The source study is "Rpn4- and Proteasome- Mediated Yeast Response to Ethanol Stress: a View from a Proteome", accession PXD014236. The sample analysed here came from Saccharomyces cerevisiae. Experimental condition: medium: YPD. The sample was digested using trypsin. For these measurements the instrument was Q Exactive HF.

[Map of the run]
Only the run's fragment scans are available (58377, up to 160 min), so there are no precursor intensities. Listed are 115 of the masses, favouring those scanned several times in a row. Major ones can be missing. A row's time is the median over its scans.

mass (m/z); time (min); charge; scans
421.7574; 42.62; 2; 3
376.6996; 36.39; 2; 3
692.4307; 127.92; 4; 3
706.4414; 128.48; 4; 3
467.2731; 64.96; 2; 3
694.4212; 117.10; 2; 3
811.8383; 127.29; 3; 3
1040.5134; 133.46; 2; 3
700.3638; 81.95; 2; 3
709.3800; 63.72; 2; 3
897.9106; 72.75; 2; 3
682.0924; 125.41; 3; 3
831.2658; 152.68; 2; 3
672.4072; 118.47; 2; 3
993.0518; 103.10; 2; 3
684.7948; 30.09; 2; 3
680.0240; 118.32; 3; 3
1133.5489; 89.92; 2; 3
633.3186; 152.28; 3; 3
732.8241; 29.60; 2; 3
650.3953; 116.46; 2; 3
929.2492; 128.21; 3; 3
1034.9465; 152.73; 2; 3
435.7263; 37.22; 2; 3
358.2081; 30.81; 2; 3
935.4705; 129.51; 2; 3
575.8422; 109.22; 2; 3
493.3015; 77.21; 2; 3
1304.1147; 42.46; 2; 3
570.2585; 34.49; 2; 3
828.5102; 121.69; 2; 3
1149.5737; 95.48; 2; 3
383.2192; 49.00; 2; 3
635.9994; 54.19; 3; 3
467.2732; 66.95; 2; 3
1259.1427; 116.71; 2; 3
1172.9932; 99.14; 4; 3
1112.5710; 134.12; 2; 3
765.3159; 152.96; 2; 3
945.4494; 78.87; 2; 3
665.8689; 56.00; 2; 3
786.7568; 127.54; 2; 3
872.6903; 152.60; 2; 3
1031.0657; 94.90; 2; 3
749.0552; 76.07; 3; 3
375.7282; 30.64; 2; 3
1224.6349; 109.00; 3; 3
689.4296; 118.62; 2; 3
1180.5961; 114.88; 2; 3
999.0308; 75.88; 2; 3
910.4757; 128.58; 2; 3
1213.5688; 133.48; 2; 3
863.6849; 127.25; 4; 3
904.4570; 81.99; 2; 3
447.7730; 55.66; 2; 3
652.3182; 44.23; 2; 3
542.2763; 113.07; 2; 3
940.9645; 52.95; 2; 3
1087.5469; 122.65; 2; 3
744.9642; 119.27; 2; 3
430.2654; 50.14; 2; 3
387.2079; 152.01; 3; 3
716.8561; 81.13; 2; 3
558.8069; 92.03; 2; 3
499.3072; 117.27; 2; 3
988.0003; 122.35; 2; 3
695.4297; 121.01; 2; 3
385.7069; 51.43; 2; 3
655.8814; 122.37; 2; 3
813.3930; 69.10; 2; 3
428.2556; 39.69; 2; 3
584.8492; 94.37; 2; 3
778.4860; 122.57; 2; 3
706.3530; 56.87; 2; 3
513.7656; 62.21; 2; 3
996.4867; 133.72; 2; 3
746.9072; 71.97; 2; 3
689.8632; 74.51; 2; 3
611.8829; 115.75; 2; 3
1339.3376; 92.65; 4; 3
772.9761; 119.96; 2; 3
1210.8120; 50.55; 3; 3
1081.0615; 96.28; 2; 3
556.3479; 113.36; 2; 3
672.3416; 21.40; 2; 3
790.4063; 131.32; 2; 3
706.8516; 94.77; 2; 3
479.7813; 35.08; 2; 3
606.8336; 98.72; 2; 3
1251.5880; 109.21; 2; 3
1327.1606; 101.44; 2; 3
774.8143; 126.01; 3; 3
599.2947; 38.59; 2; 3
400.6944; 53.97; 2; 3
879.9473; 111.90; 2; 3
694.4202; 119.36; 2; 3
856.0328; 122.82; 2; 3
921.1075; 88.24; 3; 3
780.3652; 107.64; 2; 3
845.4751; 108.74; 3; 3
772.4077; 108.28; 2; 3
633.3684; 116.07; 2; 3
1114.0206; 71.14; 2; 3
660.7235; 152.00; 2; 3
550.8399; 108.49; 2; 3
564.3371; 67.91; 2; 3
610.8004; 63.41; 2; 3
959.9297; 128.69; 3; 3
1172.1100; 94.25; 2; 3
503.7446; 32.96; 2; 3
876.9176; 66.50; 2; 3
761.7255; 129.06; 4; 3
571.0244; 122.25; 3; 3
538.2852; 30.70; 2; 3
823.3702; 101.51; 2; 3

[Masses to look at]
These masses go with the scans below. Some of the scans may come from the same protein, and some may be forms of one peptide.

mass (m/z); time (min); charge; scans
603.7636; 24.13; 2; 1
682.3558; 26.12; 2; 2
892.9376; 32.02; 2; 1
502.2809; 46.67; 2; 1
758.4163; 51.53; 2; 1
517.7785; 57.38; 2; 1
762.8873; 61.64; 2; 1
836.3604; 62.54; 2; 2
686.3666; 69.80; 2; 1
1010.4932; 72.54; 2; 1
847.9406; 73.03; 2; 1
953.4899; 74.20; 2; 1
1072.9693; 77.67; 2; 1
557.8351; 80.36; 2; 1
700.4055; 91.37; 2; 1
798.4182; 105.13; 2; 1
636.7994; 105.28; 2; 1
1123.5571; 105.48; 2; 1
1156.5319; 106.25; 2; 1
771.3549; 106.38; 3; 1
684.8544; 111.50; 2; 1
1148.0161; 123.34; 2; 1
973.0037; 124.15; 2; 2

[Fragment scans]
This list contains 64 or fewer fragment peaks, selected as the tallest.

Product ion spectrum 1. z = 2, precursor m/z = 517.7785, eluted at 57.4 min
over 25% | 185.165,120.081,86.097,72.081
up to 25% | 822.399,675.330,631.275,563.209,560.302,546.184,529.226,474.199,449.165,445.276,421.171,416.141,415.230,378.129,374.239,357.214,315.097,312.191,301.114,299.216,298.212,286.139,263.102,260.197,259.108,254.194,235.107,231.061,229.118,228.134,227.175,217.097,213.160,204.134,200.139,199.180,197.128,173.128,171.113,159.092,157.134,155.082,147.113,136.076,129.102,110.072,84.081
Labelled peaks: y1 +K = 147.113 | y2 +I = 260.197 | y3 +N = 374.239 | y4 +A = 445.276 | y5 +D = 560.302 | y6 +D = 675.330 | y7 +F = 822.399 | b2 +LV = 213.160 | y1-H2O = 129.102 | y3-NH3 = 357.214 | a2 = 185.165 | internal NI-CO = 200.139 | internal NI = 228.134 | internal DD = 231.061 | internal FD-CO = 235.107 | internal FD = 263.102 | internal DAN = 301.114 | internal FDD = 378.129 | internal DDAN = 416.141 | internal FDDA = 449.165 | imm. V = 72.081 | imm. K-NH3 = 84.081 | imm. L/I = 86.097 | imm. F = 120.081
Leading candidate: LVFDDANIK
Conf.: near certain
Source protein: Magnesium-activated aldehyde dehydrogenase, cytosolic (ALD6, P54115)

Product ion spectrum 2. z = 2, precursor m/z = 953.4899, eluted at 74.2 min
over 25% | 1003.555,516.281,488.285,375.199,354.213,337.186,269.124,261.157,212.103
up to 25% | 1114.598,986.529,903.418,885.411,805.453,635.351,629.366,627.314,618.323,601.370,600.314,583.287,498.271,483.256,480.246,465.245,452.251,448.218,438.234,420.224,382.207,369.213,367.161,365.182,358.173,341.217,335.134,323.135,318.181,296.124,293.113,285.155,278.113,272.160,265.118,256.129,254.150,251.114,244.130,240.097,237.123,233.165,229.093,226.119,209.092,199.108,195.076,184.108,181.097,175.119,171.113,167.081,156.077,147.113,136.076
Labelled peaks: y1 +K = 147.113 | y2 +N = 261.157 | y3 +N = 375.199 | y4 +I = 488.285 | y5 +F = 635.351 | y7 +GL = 805.453 | y9 +PT = 1003.555 | b2 +PN = 212.103 | b3 +G = 269.124 | b4 +L = 382.207 | b5 +T = 483.256 | b8 +YEQ = 903.418 | y2-NH3 = 244.130 | y3-NH3 = 358.173 | y5-NH3 = 618.323 | y9-NH3 = 986.529 | y10-NH3 = 1114.598 | b2-NH3 = 195.076 | b3-H2O = 251.114 | b4-NH3 = 365.182 | b5-H2O = 465.245 | b8-H2O = 885.411 | a2 = 184.108 | a4 = 354.213 | internal GL = 171.113 | internal PT-H2O = 181.097 | internal PT = 199.108 | internal QP = 226.119 | internal NN = 229.093 | internal TY-CO = 237.123 | internal GLT-H2O = 254.150 | internal PTG = 256.129 | internal TY = 265.118 | internal GLT = 272.160 | internal NGL = 285.155 | internal YE = 293.113 | internal GLF = 318.181 | internal PTGL = 369.213 | internal PTGLF = 516.281 | internal PTGLFI = 629.366 | imm. Y = 136.076
Leading candidate: PNGLTYEQPTGLFINNK
Conf.: near certain
Source protein: Magnesium-activated aldehyde dehydrogenase, cytosolic (ALD6, P54115)

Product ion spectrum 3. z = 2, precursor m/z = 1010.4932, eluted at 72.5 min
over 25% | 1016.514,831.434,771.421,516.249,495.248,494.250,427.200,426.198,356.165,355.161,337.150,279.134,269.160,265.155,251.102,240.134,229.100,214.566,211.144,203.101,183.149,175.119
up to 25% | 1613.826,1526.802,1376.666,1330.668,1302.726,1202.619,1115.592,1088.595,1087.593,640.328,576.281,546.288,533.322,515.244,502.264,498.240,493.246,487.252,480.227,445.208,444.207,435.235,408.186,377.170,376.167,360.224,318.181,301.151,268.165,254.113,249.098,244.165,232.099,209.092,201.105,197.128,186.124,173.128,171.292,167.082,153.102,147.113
Labelled peaks: y1 +R = 175.119 | y3 +PY = 435.235 | y7 = 831.434 | y9 +NA = 1016.514 | y10 +V = 1115.592 | y11 +S = 1202.619 | y12 +Q = 1330.668 | y14 +PV = 1526.802 | y15 +S = 1613.826 | a2 = 251.102
Leading candidate: DYQSPVQSVNAPEGLPYR
Conf.: very likely
Source protein: Actin-related protein 2/3 complex subunit 1 (ARC40, P38328)

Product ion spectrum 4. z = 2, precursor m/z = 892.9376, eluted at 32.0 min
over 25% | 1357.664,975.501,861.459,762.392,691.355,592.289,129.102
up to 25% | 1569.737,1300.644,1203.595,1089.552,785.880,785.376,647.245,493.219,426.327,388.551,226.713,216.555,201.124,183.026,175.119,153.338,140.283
Labelled peaks: y1 +R = 175.119 | y4 +C(cam)SA = 493.219 | y5 +V = 592.289 | y6 +V = 691.355 | y7 +A = 762.392 | y8 +V = 861.459 | y9 +N = 975.501 | y10 +N = 1089.552 | y11 +N = 1203.595 | y12 +P = 1300.644 | y13 +G = 1357.664 | y15 +PD = 1569.737 | y15++ = 785.376 | y15++ M+1 = 785.880
Leading candidate: SKPDGPNNNVAVVC(cam)SAR
Conf.: near certain
Source protein: Aspartokinase (HOM3, P10869)

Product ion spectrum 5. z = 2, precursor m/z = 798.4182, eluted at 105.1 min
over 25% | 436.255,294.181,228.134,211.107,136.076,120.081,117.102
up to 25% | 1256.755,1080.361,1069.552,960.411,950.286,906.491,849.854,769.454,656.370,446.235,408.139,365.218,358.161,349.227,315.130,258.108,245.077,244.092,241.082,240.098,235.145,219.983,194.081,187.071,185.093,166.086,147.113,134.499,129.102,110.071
Labelled peaks: y1 +K = 147.113 | y2 +F = 294.181 | y3 +A = 365.218 | y4 +A = 436.255 | y8 = 906.491 | y9 +Y = 1069.552 | b2 +VQ = 228.134 | y1-H2O = 129.102 | b2-NH3 = 211.107 | internal EG = 187.071 | internal QE-H2O = 240.098 | internal DE = 245.077 | internal QE = 258.108 | internal QEG = 315.130 | internal DEL = 358.161 | internal YDE = 408.139 | imm. F = 120.081 | imm. Y = 136.076
Leading candidate: VQEGIYDELLAAFK
Conf.: near certain
Source protein: Magnesium-activated aldehyde dehydrogenase, cytosolic (ALD6, P54115)

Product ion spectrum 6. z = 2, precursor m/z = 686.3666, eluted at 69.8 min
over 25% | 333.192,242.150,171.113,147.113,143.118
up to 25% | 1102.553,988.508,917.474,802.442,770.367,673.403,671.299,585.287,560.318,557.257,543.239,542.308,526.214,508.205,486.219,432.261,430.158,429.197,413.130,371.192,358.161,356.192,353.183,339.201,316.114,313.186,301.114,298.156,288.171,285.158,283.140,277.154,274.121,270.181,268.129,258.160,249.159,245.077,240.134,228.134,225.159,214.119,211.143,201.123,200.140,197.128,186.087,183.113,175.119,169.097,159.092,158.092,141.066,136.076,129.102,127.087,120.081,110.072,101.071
Labelled peaks: y1 +K = 147.113 | y2 +W = 333.192 | y3 +V = 432.261 | y4 +Q = 560.318 | y5 +L = 673.403 | y6 +E = 802.442 | y7 +D = 917.474 | y8 +A = 988.508 | y9 +N = 1102.553 | b2 +VA = 171.113 | b3 +V = 270.181 | y1-H2O = 129.102 | y4-H2O = 542.308 | a2 = 143.118 | internal NA-CO = 158.092 | internal NA = 186.087 | internal QV-CO = 200.140 | internal VN = 214.119 | internal QV = 228.134 | internal LQ = 242.150 | internal DE = 245.077 | internal AVN = 285.158 | internal NAD = 301.114 | internal ADE = 316.114 | internal ELQ-H2O = 353.183 | internal AVNA = 356.192 | internal DEL = 358.161 | internal ELQ = 371.192 | internal ADEL = 429.197 | internal NADE = 430.158 | internal DELQ = 486.219 | imm. Q = 101.071 | imm. W = 159.092
Leading candidate: VAVNADELQVWK
Conf.: near certain
Source protein: Aspartokinase (HOM3, P10869)

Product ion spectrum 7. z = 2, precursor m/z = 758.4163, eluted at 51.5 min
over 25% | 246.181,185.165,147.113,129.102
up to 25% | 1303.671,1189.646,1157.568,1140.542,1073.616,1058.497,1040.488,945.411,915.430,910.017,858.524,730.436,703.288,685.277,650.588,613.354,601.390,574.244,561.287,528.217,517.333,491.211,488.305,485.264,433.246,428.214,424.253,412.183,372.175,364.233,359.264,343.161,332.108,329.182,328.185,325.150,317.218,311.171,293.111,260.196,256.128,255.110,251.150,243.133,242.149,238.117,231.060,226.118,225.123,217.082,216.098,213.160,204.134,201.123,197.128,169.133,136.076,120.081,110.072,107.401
Labelled peaks: y1 +K = 147.113 | y2 +V = 246.181 | y3 +L = 359.264 | y4 +E = 488.305 | y5 +L = 601.390 | y6 +E = 730.436 | y7 +K = 858.524 | y9 +TN = 1073.616 | y11 +DD = 1303.671 | b2 +LV = 213.160 | b3 +D = 328.185 | b8 = 915.430 | b10 +LE = 1157.568 | y1-H2O = 129.102 | b10-NH3 = 1140.542 | a2 = 185.165 | internal TN = 216.098 | internal DT = 217.082 | internal EL-H2O = 225.123 | internal DD = 231.060 | internal EL = 243.133 | internal DDT = 332.108 | internal ELE = 372.175
Leading candidate: LVDDTNKELELVK
Conf.: near certain
Source protein: Aspartokinase (HOM3, P10869)

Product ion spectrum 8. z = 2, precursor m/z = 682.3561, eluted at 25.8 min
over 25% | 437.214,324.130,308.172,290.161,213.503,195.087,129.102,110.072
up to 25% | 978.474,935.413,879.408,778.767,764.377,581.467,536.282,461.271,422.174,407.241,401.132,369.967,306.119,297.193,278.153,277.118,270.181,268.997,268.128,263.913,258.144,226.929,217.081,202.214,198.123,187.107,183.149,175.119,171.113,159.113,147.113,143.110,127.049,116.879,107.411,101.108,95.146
Labelled peaks: y1 +K = 147.113 | y4 +SNL = 461.271 | y7 +SSE = 764.377 | y8 +D = 879.408 | y9 +V = 978.474 | y1-H2O = 129.102 | b2-H2O = 198.123 | b3-H2O = 297.193 | a1 = 101.108
Leading candidate: KSVAVDSSESNLK
Conf.: very likely
Source protein: Magnesium-activated aldehyde dehydrogenase, cytosolic (ALD6, P54115)

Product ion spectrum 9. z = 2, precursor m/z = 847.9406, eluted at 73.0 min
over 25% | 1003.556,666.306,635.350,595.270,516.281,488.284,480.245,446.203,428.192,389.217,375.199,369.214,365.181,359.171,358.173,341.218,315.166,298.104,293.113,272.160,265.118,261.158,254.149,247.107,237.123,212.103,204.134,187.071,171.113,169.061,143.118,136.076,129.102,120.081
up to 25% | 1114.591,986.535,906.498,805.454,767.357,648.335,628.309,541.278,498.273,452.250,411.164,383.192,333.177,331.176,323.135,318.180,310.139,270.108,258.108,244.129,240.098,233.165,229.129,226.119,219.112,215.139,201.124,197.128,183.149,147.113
Compared with scan 2, the neutral mass is about 211.10 Da lighter. Recurring here: that scan's y1, y2, y3, y4, y5, y7 and y9. Shifted by that mass: that scan's b4 to 171.113 (b2 here), b5 to 272.160 (b3 here).
Labelled peaks: y1 +K = 147.113 | y2 +N = 261.158 | y3 +N = 375.199 | y4 +I = 488.284 | y5 +F = 635.350 | y7 +GL = 805.454 | y8 +T = 906.498 | y9 +P = 1003.556 | b2 +GL = 171.113 | b3 +T = 272.160 | y1-H2O = 129.102 | y2-NH3 = 244.129 | y3-NH3 = 358.173 | y9-NH3 = 986.535 | y10-NH3 = 1114.591 | b3-H2O = 254.149 | a2 = 143.118 | internal GLF = 318.180 | internal PTGL = 369.214 | internal PTGLF = 516.281 | imm. F = 120.081 | imm. Y = 136.076
Leading candidate: GLTYEQPTGLFINNK
Conf.: near certain
Source protein: Magnesium-activated aldehyde dehydrogenase, cytosolic (ALD6, P54115)

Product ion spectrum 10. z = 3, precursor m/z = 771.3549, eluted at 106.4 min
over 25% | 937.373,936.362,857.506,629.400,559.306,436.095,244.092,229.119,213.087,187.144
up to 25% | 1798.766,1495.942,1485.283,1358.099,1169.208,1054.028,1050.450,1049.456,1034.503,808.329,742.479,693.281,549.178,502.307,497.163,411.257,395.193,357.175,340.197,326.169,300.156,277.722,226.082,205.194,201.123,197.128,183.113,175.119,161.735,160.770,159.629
Labelled peaks: y1 +R = 175.119 | y5 = 629.400 | y6 +I = 742.479 | y7 +D = 857.506 | b3 +C(cam)C(cam)D = 436.095 | b4 +L = 549.178
Leading candidate: C(cam)C(cam)DLASQESEFQDIIEVIR
Conf.: very likely
Source protein: Aspartokinase (HOM3, P10869)

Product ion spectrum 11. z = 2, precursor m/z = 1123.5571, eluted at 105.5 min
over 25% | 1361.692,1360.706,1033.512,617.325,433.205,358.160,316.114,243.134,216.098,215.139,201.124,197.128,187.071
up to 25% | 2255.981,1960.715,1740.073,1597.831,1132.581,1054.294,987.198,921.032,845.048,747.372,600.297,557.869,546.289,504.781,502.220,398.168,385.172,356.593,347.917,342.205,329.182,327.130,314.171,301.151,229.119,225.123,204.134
Labelled peaks: y2 +GK = 204.134 | y4 +DN = 433.205 | y5 +L = 546.289 | y6 +A = 617.325 | y10 = 1033.512 | y11 +V = 1132.581 | y13 +DL = 1360.706 | b2 +AD = 187.071 | b3 +E = 316.114 | y3-NH3 = 301.151 | y6-NH3 = 600.297 | internal SI = 201.124 | internal EL-CO = 215.139 | internal SQ = 216.098 | internal EL-H2O = 225.123 | internal ID = 229.119 | internal EL = 243.134 | internal IEA = 314.171 | internal SQI = 329.182 | internal IDL = 342.205 | internal DEL = 358.160
Leading candidate: ADELESQIDLVSSIEALDNGK
Conf.: very likely
Source protein: Magnesium-activated aldehyde dehydrogenase, cytosolic (ALD6, P54115)

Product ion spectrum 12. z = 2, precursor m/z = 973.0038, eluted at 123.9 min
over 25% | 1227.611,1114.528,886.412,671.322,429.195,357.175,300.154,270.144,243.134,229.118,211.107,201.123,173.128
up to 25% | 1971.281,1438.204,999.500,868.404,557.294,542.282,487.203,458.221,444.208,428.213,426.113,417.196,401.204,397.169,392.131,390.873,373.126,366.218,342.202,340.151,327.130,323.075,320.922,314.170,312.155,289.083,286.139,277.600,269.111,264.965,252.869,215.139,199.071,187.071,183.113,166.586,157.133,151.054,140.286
Labelled peaks: b3 +LAD = 300.154 | b4 +E = 429.195 | b5 +L = 542.282 | b6 +E = 671.322 | b8 +SQ = 886.412 | b9 +I = 999.500 | b10 +D = 1114.528 | b11 +L = 1227.611 | y3-H2O = 314.170 | b8-H2O = 868.404 | a2 = 157.133 | a4 = 401.204 | internal IDL = 342.202 | internal QID = 357.175 | internal SSIE = 417.196 | internal SQID = 444.208 | internal LESQ = 458.221 | internal DELE = 487.203
Leading candidate: LADELESQIDLVSSIEAL
Conf.: very likely
Source protein: Magnesium-activated aldehyde dehydrogenase, cytosolic (ALD6, P54115)

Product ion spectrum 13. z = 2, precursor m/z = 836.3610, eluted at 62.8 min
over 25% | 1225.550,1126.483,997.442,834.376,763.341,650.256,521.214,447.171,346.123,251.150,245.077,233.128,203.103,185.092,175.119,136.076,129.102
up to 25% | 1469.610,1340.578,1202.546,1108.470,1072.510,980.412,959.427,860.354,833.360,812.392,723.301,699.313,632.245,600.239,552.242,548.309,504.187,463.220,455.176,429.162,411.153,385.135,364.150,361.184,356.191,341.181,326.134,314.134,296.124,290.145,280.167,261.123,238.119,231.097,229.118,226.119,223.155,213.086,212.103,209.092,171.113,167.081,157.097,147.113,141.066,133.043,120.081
Labelled peaks: y1 +R = 175.119 | y2 +D = 290.145 | y3 +A = 361.184 | y4 +C(cam) = 521.214 | y5 +E = 650.256 | y6 +I = 763.341 | y7 +A = 834.376 | y8 +Y = 997.442 | y9 +E = 1126.483 | y10 +V = 1225.550 | y11 +D = 1340.578 | y12 +E = 1469.610 | b2 +TT = 203.103 | b4 +ED = 447.171 | y4-NH3 = 504.187 | y5-H2O = 632.245 | y8-NH3 = 980.412 | y9-H2O = 1108.470 | b2-H2O = 185.092 | b3-H2O = 314.134 | b4-H2O = 429.162 | internal TE-H2O = 213.086 | internal VE = 229.118 | internal TE = 231.097 | internal ED = 245.077 | internal TED = 346.123 | internal EYA = 364.150 | internal VEYA = 463.220 | imm. C(cam) = 133.043 | imm. Y = 136.076
Leading candidate: TTEDVEYAIEC(cam)ADR
Conf.: near certain
Source protein: Magnesium-activated aldehyde dehydrogenase, cytosolic (ALD6, P54115)

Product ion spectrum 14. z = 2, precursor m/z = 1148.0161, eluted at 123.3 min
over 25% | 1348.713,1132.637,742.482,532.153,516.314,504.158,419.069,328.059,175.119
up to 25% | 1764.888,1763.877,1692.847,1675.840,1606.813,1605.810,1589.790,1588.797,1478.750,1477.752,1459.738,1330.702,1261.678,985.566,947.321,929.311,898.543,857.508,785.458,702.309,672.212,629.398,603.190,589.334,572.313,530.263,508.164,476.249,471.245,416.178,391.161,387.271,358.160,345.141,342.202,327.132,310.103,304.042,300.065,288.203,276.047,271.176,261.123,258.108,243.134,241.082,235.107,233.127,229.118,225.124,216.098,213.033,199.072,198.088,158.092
Against scan 10, this peptide measures about 17.03 Da lighter. Recurring here: scan 10's y1, y5, y6 and y7. Shifted by that mass: scan 10's b3 to 419.069, b4 to 532.153.
Labelled peaks: y1 +R = 175.119 | y2 +I = 288.203 | y3 +V = 387.271 | y4 +E = 516.314 | y5 +I = 629.398 | y6 +I = 742.482 | y7 +D = 857.508 | y8 +Q = 985.566 | y9 +F = 1132.637 | y10 +E = 1261.678 | y11 +S = 1348.713 | y12 +E = 1477.752 | y13 +Q = 1605.810 | y14 +S = 1692.847 | y15 +A = 1763.877 | b2 +C(pyrocam)C(cam) = 304.042 | b3 +D = 419.069 | b4 +L = 532.153 | b5 +A = 603.190 | b8 +SQE = 947.321 | y1-NH3 = 158.092 | y2-NH3 = 271.176 | y11-H2O = 1330.702 | y12-H2O = 1459.738 | y13-NH3 = 1588.797 | b6-H2O = 672.212 | b8-H2O = 929.311 | a2 = 276.047 | a4 = 504.158 | internal SQ-H2O = 198.088 | internal SQ = 216.098 | internal IE-H2O = 225.124 | internal DL = 229.118 | internal IE = 243.134 | internal QE = 258.108 | internal SQE-H2O = 327.132 | internal DII = 342.202 | internal SQE = 345.141 | internal FQD = 391.161 | internal ASQE = 416.178 | internal DIIE = 471.245 | y12 M+1 = 1478.750 | y13-NH3 M+1 = 1589.790 | y15 M+1 = 1764.888
Leading candidate: C(pyrocam)C(cam)DLASQESEFQDIIEVIR
Conf.: very likely
Source protein: Aspartokinase (HOM3, P10869)

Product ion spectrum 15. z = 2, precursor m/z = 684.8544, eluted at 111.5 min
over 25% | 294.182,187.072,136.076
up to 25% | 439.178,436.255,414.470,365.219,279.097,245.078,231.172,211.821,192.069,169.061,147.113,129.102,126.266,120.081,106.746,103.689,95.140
Against scan 5, this peptide measures about 227.13 Da lighter. The peaks in common include scan 5's y1, y2, y3 and y4.
Labelled peaks: y1 +K = 147.113 | y2 +F = 294.182 | y3 +A = 365.219 | y4 +A = 436.255 | b2 +EG = 187.072 | y1-H2O = 129.102 | b2-H2O = 169.061 | internal DE = 245.078 | internal YD = 279.097 | imm. F = 120.081 | imm. Y = 136.076
Leading candidate: EGIYDELLAAFK
Conf.: very likely
Source protein: Magnesium-activated aldehyde dehydrogenase, cytosolic (ALD6, P54115)

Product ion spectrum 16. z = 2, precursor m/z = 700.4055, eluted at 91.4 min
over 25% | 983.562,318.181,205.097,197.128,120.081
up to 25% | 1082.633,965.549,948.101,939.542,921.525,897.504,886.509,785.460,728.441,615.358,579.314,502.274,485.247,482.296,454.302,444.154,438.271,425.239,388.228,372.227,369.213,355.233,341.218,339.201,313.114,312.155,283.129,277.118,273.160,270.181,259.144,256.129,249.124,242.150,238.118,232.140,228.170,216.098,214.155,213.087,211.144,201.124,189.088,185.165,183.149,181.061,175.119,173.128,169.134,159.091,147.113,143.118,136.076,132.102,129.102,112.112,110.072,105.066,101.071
Labelled peaks: y1 +R = 175.119 | y2 +G = 232.140 | y4 +GV = 388.228 | y5 +N = 502.274 | y7 +LL = 728.441 | y9 +TG = 886.509 | y10 +P = 983.562 | y11 +V = 1082.633 | b2 +FG = 205.097 | b3 +L = 318.181 | b8 = 785.460 | y5-NH3 = 485.247 | y10-H2O = 965.549 | internal VP-CO = 169.134 | internal VP = 197.128 | internal PTG-H2O = 238.118 | internal PTG = 256.129 | internal GLV = 270.181 | internal LLN = 341.218 | internal PTGL = 369.213 | internal PTGLL = 482.296 | imm. F = 120.081
Leading candidate: FGLVPTGLLNGVGR
Conf.: near certain
Source protein: Aspartokinase (HOM3, P10869)

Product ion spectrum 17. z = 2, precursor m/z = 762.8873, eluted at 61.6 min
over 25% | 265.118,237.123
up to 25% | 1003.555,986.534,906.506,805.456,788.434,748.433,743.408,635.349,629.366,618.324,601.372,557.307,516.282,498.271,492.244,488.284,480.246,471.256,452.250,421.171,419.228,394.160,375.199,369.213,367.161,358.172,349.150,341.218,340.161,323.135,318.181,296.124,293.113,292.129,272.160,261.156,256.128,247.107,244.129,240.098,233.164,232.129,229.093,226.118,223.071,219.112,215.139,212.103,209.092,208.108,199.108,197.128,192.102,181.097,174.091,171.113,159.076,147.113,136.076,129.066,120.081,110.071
Against scan 9, the neutral mass is about 170.11 Da lighter. Shared peaks include that scan's y1, y2, y3, y4, y5, y7, y8 and y9.
Labelled peaks: y1 +K = 147.113 | y2 +N = 261.156 | y3 +N = 375.199 | y4 +I = 488.284 | y5 +F = 635.349 | y6 +L = 748.433 | y7 +G = 805.456 | y8 +T = 906.506 | y9 +P = 1003.555 | b2 +TY = 265.118 | b3 +E = 394.160 | y2-NH3 = 244.129 | y3-NH3 = 358.172 | y4-NH3 = 471.256 | y5-NH3 = 618.324 | y7-NH3 = 788.434 | y9-NH3 = 986.534 | y10-H2O++ = 557.307 | b2-H2O = 247.107 | a2 = 237.123 | internal TG = 159.076 | internal GL = 171.113 | internal PT-H2O = 181.097 | internal PT = 199.108 | internal QP = 226.118 | internal NN = 229.093 | internal PTG = 256.128 | internal TGL = 272.160 | internal YE = 293.113 | internal GLF = 318.181 | internal PTGL = 369.213 | internal TGLF = 419.228 | internal YEQ = 421.171 | internal PTGLF = 516.282 | internal PTGLFI = 629.366 | imm. F = 120.081 | imm. Y = 136.076
Leading candidate: TYEQPTGLFINNK
Conf.: near certain
Source protein: Magnesium-activated aldehyde dehydrogenase, cytosolic (ALD6, P54115)

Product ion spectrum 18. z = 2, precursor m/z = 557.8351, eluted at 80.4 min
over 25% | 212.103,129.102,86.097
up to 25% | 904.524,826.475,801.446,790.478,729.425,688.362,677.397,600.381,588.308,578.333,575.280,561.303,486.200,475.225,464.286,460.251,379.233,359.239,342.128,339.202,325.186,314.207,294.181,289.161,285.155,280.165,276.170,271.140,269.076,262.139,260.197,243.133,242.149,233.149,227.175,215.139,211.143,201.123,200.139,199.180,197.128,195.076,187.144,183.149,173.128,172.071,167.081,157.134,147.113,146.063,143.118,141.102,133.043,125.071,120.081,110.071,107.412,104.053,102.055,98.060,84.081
Labelled peaks: y1 +K = 147.113 | y2 +F = 294.181 | y4 +GI = 464.286 | y5 +N = 578.333 | y6 +V = 677.397 | y6++ = 339.202 | y7 +L = 790.478 | y8 +N = 904.524 | b2 +LP = 211.143 | b3 +N = 325.186 | y1-H2O = 129.102 | y2-H2O = 276.170 | y5-NH3 = 561.303 | a2 = 183.149 | internal NG = 172.071 | internal PN = 212.103 | internal VNG = 271.140 | internal NGI = 285.155 | imm. K-NH3 = 84.081 | imm. L/I = 86.097 | imm. F = 120.081
Leading candidate: LPNLVNGIFK
Conf.: near certain
Source protein: Magnesium-activated aldehyde dehydrogenase, cytosolic (ALD6, P54115)

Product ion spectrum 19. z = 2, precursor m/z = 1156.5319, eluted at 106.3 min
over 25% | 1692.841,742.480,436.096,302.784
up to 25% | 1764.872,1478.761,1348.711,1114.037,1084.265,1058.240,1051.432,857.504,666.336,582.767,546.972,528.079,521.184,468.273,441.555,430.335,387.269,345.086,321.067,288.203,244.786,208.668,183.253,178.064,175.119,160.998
Same neutral mass as scan 10, in a different charge state and at about the same time. Shared peaks include that scan's b3, y1, y6 and y7.
Labelled peaks: y1 +R = 175.119 | y2 +I = 288.203 | y3 +V = 387.269 | y6 +IIE = 742.480 | y7 +D = 857.504 | y11 = 1348.711 | y14 +SQE = 1692.841 | b2 +C(cam)C(cam) = 321.067 | b3 +D = 436.096 | y11-NH3++ = 666.336
Leading candidate: C(cam)C(cam)DLASQESEFQDIIEVIR
Conf.: near certain
Source protein: Aspartokinase (HOM3, P10869)

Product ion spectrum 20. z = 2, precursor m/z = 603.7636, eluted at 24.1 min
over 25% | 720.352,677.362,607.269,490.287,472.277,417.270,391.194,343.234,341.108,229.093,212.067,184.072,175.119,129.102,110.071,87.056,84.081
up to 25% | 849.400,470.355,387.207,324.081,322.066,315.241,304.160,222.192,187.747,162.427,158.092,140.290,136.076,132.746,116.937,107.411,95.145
Labelled peaks: y1 +R = 175.119 | y2 +E = 304.160 | y3 +S = 391.194 | y5 +SE = 607.269 | y6 +L = 720.352 | y7 +E = 849.400 | b2 +NN = 229.093 | y1-NH3 = 158.092 | b2-NH3 = 212.067 | b3-NH3 = 341.108 | a1 = 87.056
Leading candidate: NNEELSESER
Conf.: near certain
Source protein: LSM complex subunit LSM3 (LSM3, P57743)

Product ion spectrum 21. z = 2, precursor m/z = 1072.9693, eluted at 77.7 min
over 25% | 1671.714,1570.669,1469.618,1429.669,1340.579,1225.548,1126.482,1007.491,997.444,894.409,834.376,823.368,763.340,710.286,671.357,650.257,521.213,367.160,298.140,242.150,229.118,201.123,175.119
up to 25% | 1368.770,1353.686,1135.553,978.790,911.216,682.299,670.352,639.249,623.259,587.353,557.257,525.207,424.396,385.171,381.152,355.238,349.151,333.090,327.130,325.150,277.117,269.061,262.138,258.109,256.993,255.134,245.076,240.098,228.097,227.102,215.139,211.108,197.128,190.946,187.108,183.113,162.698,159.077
Relative to scan 13, this peptide measures about 473.22 Da heavier. Recurring here: that scan's y5, y6, y7, y8, y9, y10, y11 and y12.
Labelled peaks: y1 +R = 175.119 | y4 +C(cam)AD = 521.213 | y5 +E = 650.257 | y6 +I = 763.340 | y7 +A = 834.376 | y8 +Y = 997.444 | y9 +E = 1126.482 | y10 +V = 1225.548 | y11 +D = 1340.579 | y12 +E = 1469.618 | y13 +T = 1570.669 | y14 +T = 1671.714 | b2 +EV = 229.118 | b2-H2O = 211.108 | b3-H2O = 298.140 | b4-H2O = 385.171 | b6-H2O = 557.257 | a2 = 201.123 | internal SA = 159.077 | internal VS = 187.108 | internal ED = 245.076
Leading candidate: EVSSATTEDVEYAIEC(cam)ADR
Conf.: near certain
Source protein: Magnesium-activated aldehyde dehydrogenase, cytosolic (ALD6, P54115)

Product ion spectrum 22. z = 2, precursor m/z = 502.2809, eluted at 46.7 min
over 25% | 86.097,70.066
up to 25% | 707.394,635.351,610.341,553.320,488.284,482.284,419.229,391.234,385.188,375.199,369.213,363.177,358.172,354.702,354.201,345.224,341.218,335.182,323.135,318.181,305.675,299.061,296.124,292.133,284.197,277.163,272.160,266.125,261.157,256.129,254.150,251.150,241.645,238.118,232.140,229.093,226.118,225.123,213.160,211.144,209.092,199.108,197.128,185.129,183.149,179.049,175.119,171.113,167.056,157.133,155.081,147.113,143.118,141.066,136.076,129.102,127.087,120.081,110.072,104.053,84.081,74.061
Relative to scan 17, the neutral mass is about 521.21 Da lighter. Shared peaks include that scan's y1, y2, y3, y4 and y5.
Labelled peaks: y1 +K = 147.113 | y2 +N = 261.157 | y3 +N = 375.199 | y4 +I = 488.284 | y5 +F = 635.351 | y5++ = 318.181 | b2 +PT = 199.108 | b3 +G = 256.129 | b4 +L = 369.213 | y1-H2O = 129.102 | y3-NH3 = 358.172 | b3-H2O = 238.118 | a2 = 171.113 | a4 = 341.218 | internal NN = 229.093 | internal TGL-H2O = 254.150 | internal TGL = 272.160 | internal TGLF = 419.229 | imm. P = 70.066 | imm. T = 74.061 | imm. K-NH3 = 84.081 | imm. L/I = 86.097 | imm. F = 120.081
Leading candidate: PTGLFINNK
Conf.: near certain
Source protein: Magnesium-activated aldehyde dehydrogenase, cytosolic (ALD6, P54115) (or a close relative)

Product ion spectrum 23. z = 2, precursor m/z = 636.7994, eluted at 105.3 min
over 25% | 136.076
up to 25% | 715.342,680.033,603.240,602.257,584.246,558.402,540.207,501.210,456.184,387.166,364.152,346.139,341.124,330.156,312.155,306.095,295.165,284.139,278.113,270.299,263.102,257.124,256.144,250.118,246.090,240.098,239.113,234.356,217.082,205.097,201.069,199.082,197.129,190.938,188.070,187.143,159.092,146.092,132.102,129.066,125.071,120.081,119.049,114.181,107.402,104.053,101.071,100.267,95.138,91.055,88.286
Labelled peaks: y1 +I = 132.102 | y2 +Y = 295.165 | b2 +QQ = 257.124 | b2-H2O = 239.113 | b2-NH3 = 240.098 | b3-NH3 = 387.166 | b4-H2O = 501.210 | b5-H2O = 602.257 | b5-NH3 = 603.240 | b6-H2O = 715.342 | a1 = 101.071 | internal DT = 217.082 | internal MN = 246.090 | internal NY-CO = 250.118 | internal FD = 263.102 | internal NY = 278.113 | internal FDT-H2O = 346.139 | internal FDT = 364.152 | imm. M = 104.053 | imm. F = 120.081 | imm. Y = 136.076
Leading candidate: QQFDTIMNYI
Conf.: toss-up
Source protein: Magnesium-activated aldehyde dehydrogenase, cytosolic (ALD6, P54115), if the peptide is right

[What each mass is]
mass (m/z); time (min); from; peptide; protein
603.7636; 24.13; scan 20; NNEELSESER; LSM3
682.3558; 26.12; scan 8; KSVAVDSSESNLK; ALD6
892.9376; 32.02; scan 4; SKPDGPNNNVAVVC(cam)SAR; HOM3
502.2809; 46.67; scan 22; PTGLFINNK; ALD6 (or a close relative)
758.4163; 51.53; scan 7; LVDDTNKELELVK; HOM3
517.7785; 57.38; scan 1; LVFDDANIK; ALD6
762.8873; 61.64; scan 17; TYEQPTGLFINNK; ALD6
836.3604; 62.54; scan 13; TTEDVEYAIEC(cam)ADR; ALD6
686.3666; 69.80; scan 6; VAVNADELQVWK; HOM3
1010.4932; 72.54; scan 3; DYQSPVQSVNAPEGLPYR; ARC40
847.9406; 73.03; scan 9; GLTYEQPTGLFINNK; ALD6
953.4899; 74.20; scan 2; PNGLTYEQPTGLFINNK; ALD6
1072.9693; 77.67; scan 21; EVSSATTEDVEYAIEC(cam)ADR; ALD6
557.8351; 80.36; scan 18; LPNLVNGIFK; ALD6
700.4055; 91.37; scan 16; FGLVPTGLLNGVGR; HOM3
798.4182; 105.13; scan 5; VQEGIYDELLAAFK; ALD6
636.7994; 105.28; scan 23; QQFDTIMNYI (uncertain); ALD6, if the peptide is right
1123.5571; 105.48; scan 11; ADELESQIDLVSSIEALDNGK; ALD6
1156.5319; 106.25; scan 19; C(cam)C(cam)DLASQESEFQDIIEVIR; HOM3
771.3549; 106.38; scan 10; C(cam)C(cam)DLASQESEFQDIIEVIR; HOM3
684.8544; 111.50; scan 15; EGIYDELLAAFK; ALD6
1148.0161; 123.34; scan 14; C(pyrocam)C(cam)DLASQESEFQDIIEVIR; HOM3
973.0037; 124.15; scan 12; LADELESQIDLVSSIEAL; ALD6

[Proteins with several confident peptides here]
- Scans 1, 2, 5, 8, 9, 11, 12, 13, 15, 17, 18, 21 and 22: 13 peptides of Magnesium-activated aldehyde dehydrogenase, cytosolic (ALD6, P54115). These scans cover residues 17-33, 56-74, 96-117, 255-267, 280-288, 291-300 and 314-327 of its 500 residues. 1 of the peptides could also come from a close relative. Scan 23 may belong here too.
- Scans 4, 6, 7, 10, 14, 16 and 19: 5 peptides of Aspartokinase (HOM3, P10869). These scans cover residues 40-56, 72-90, 110-122, 217-230 and 242-253 of its 527 residues.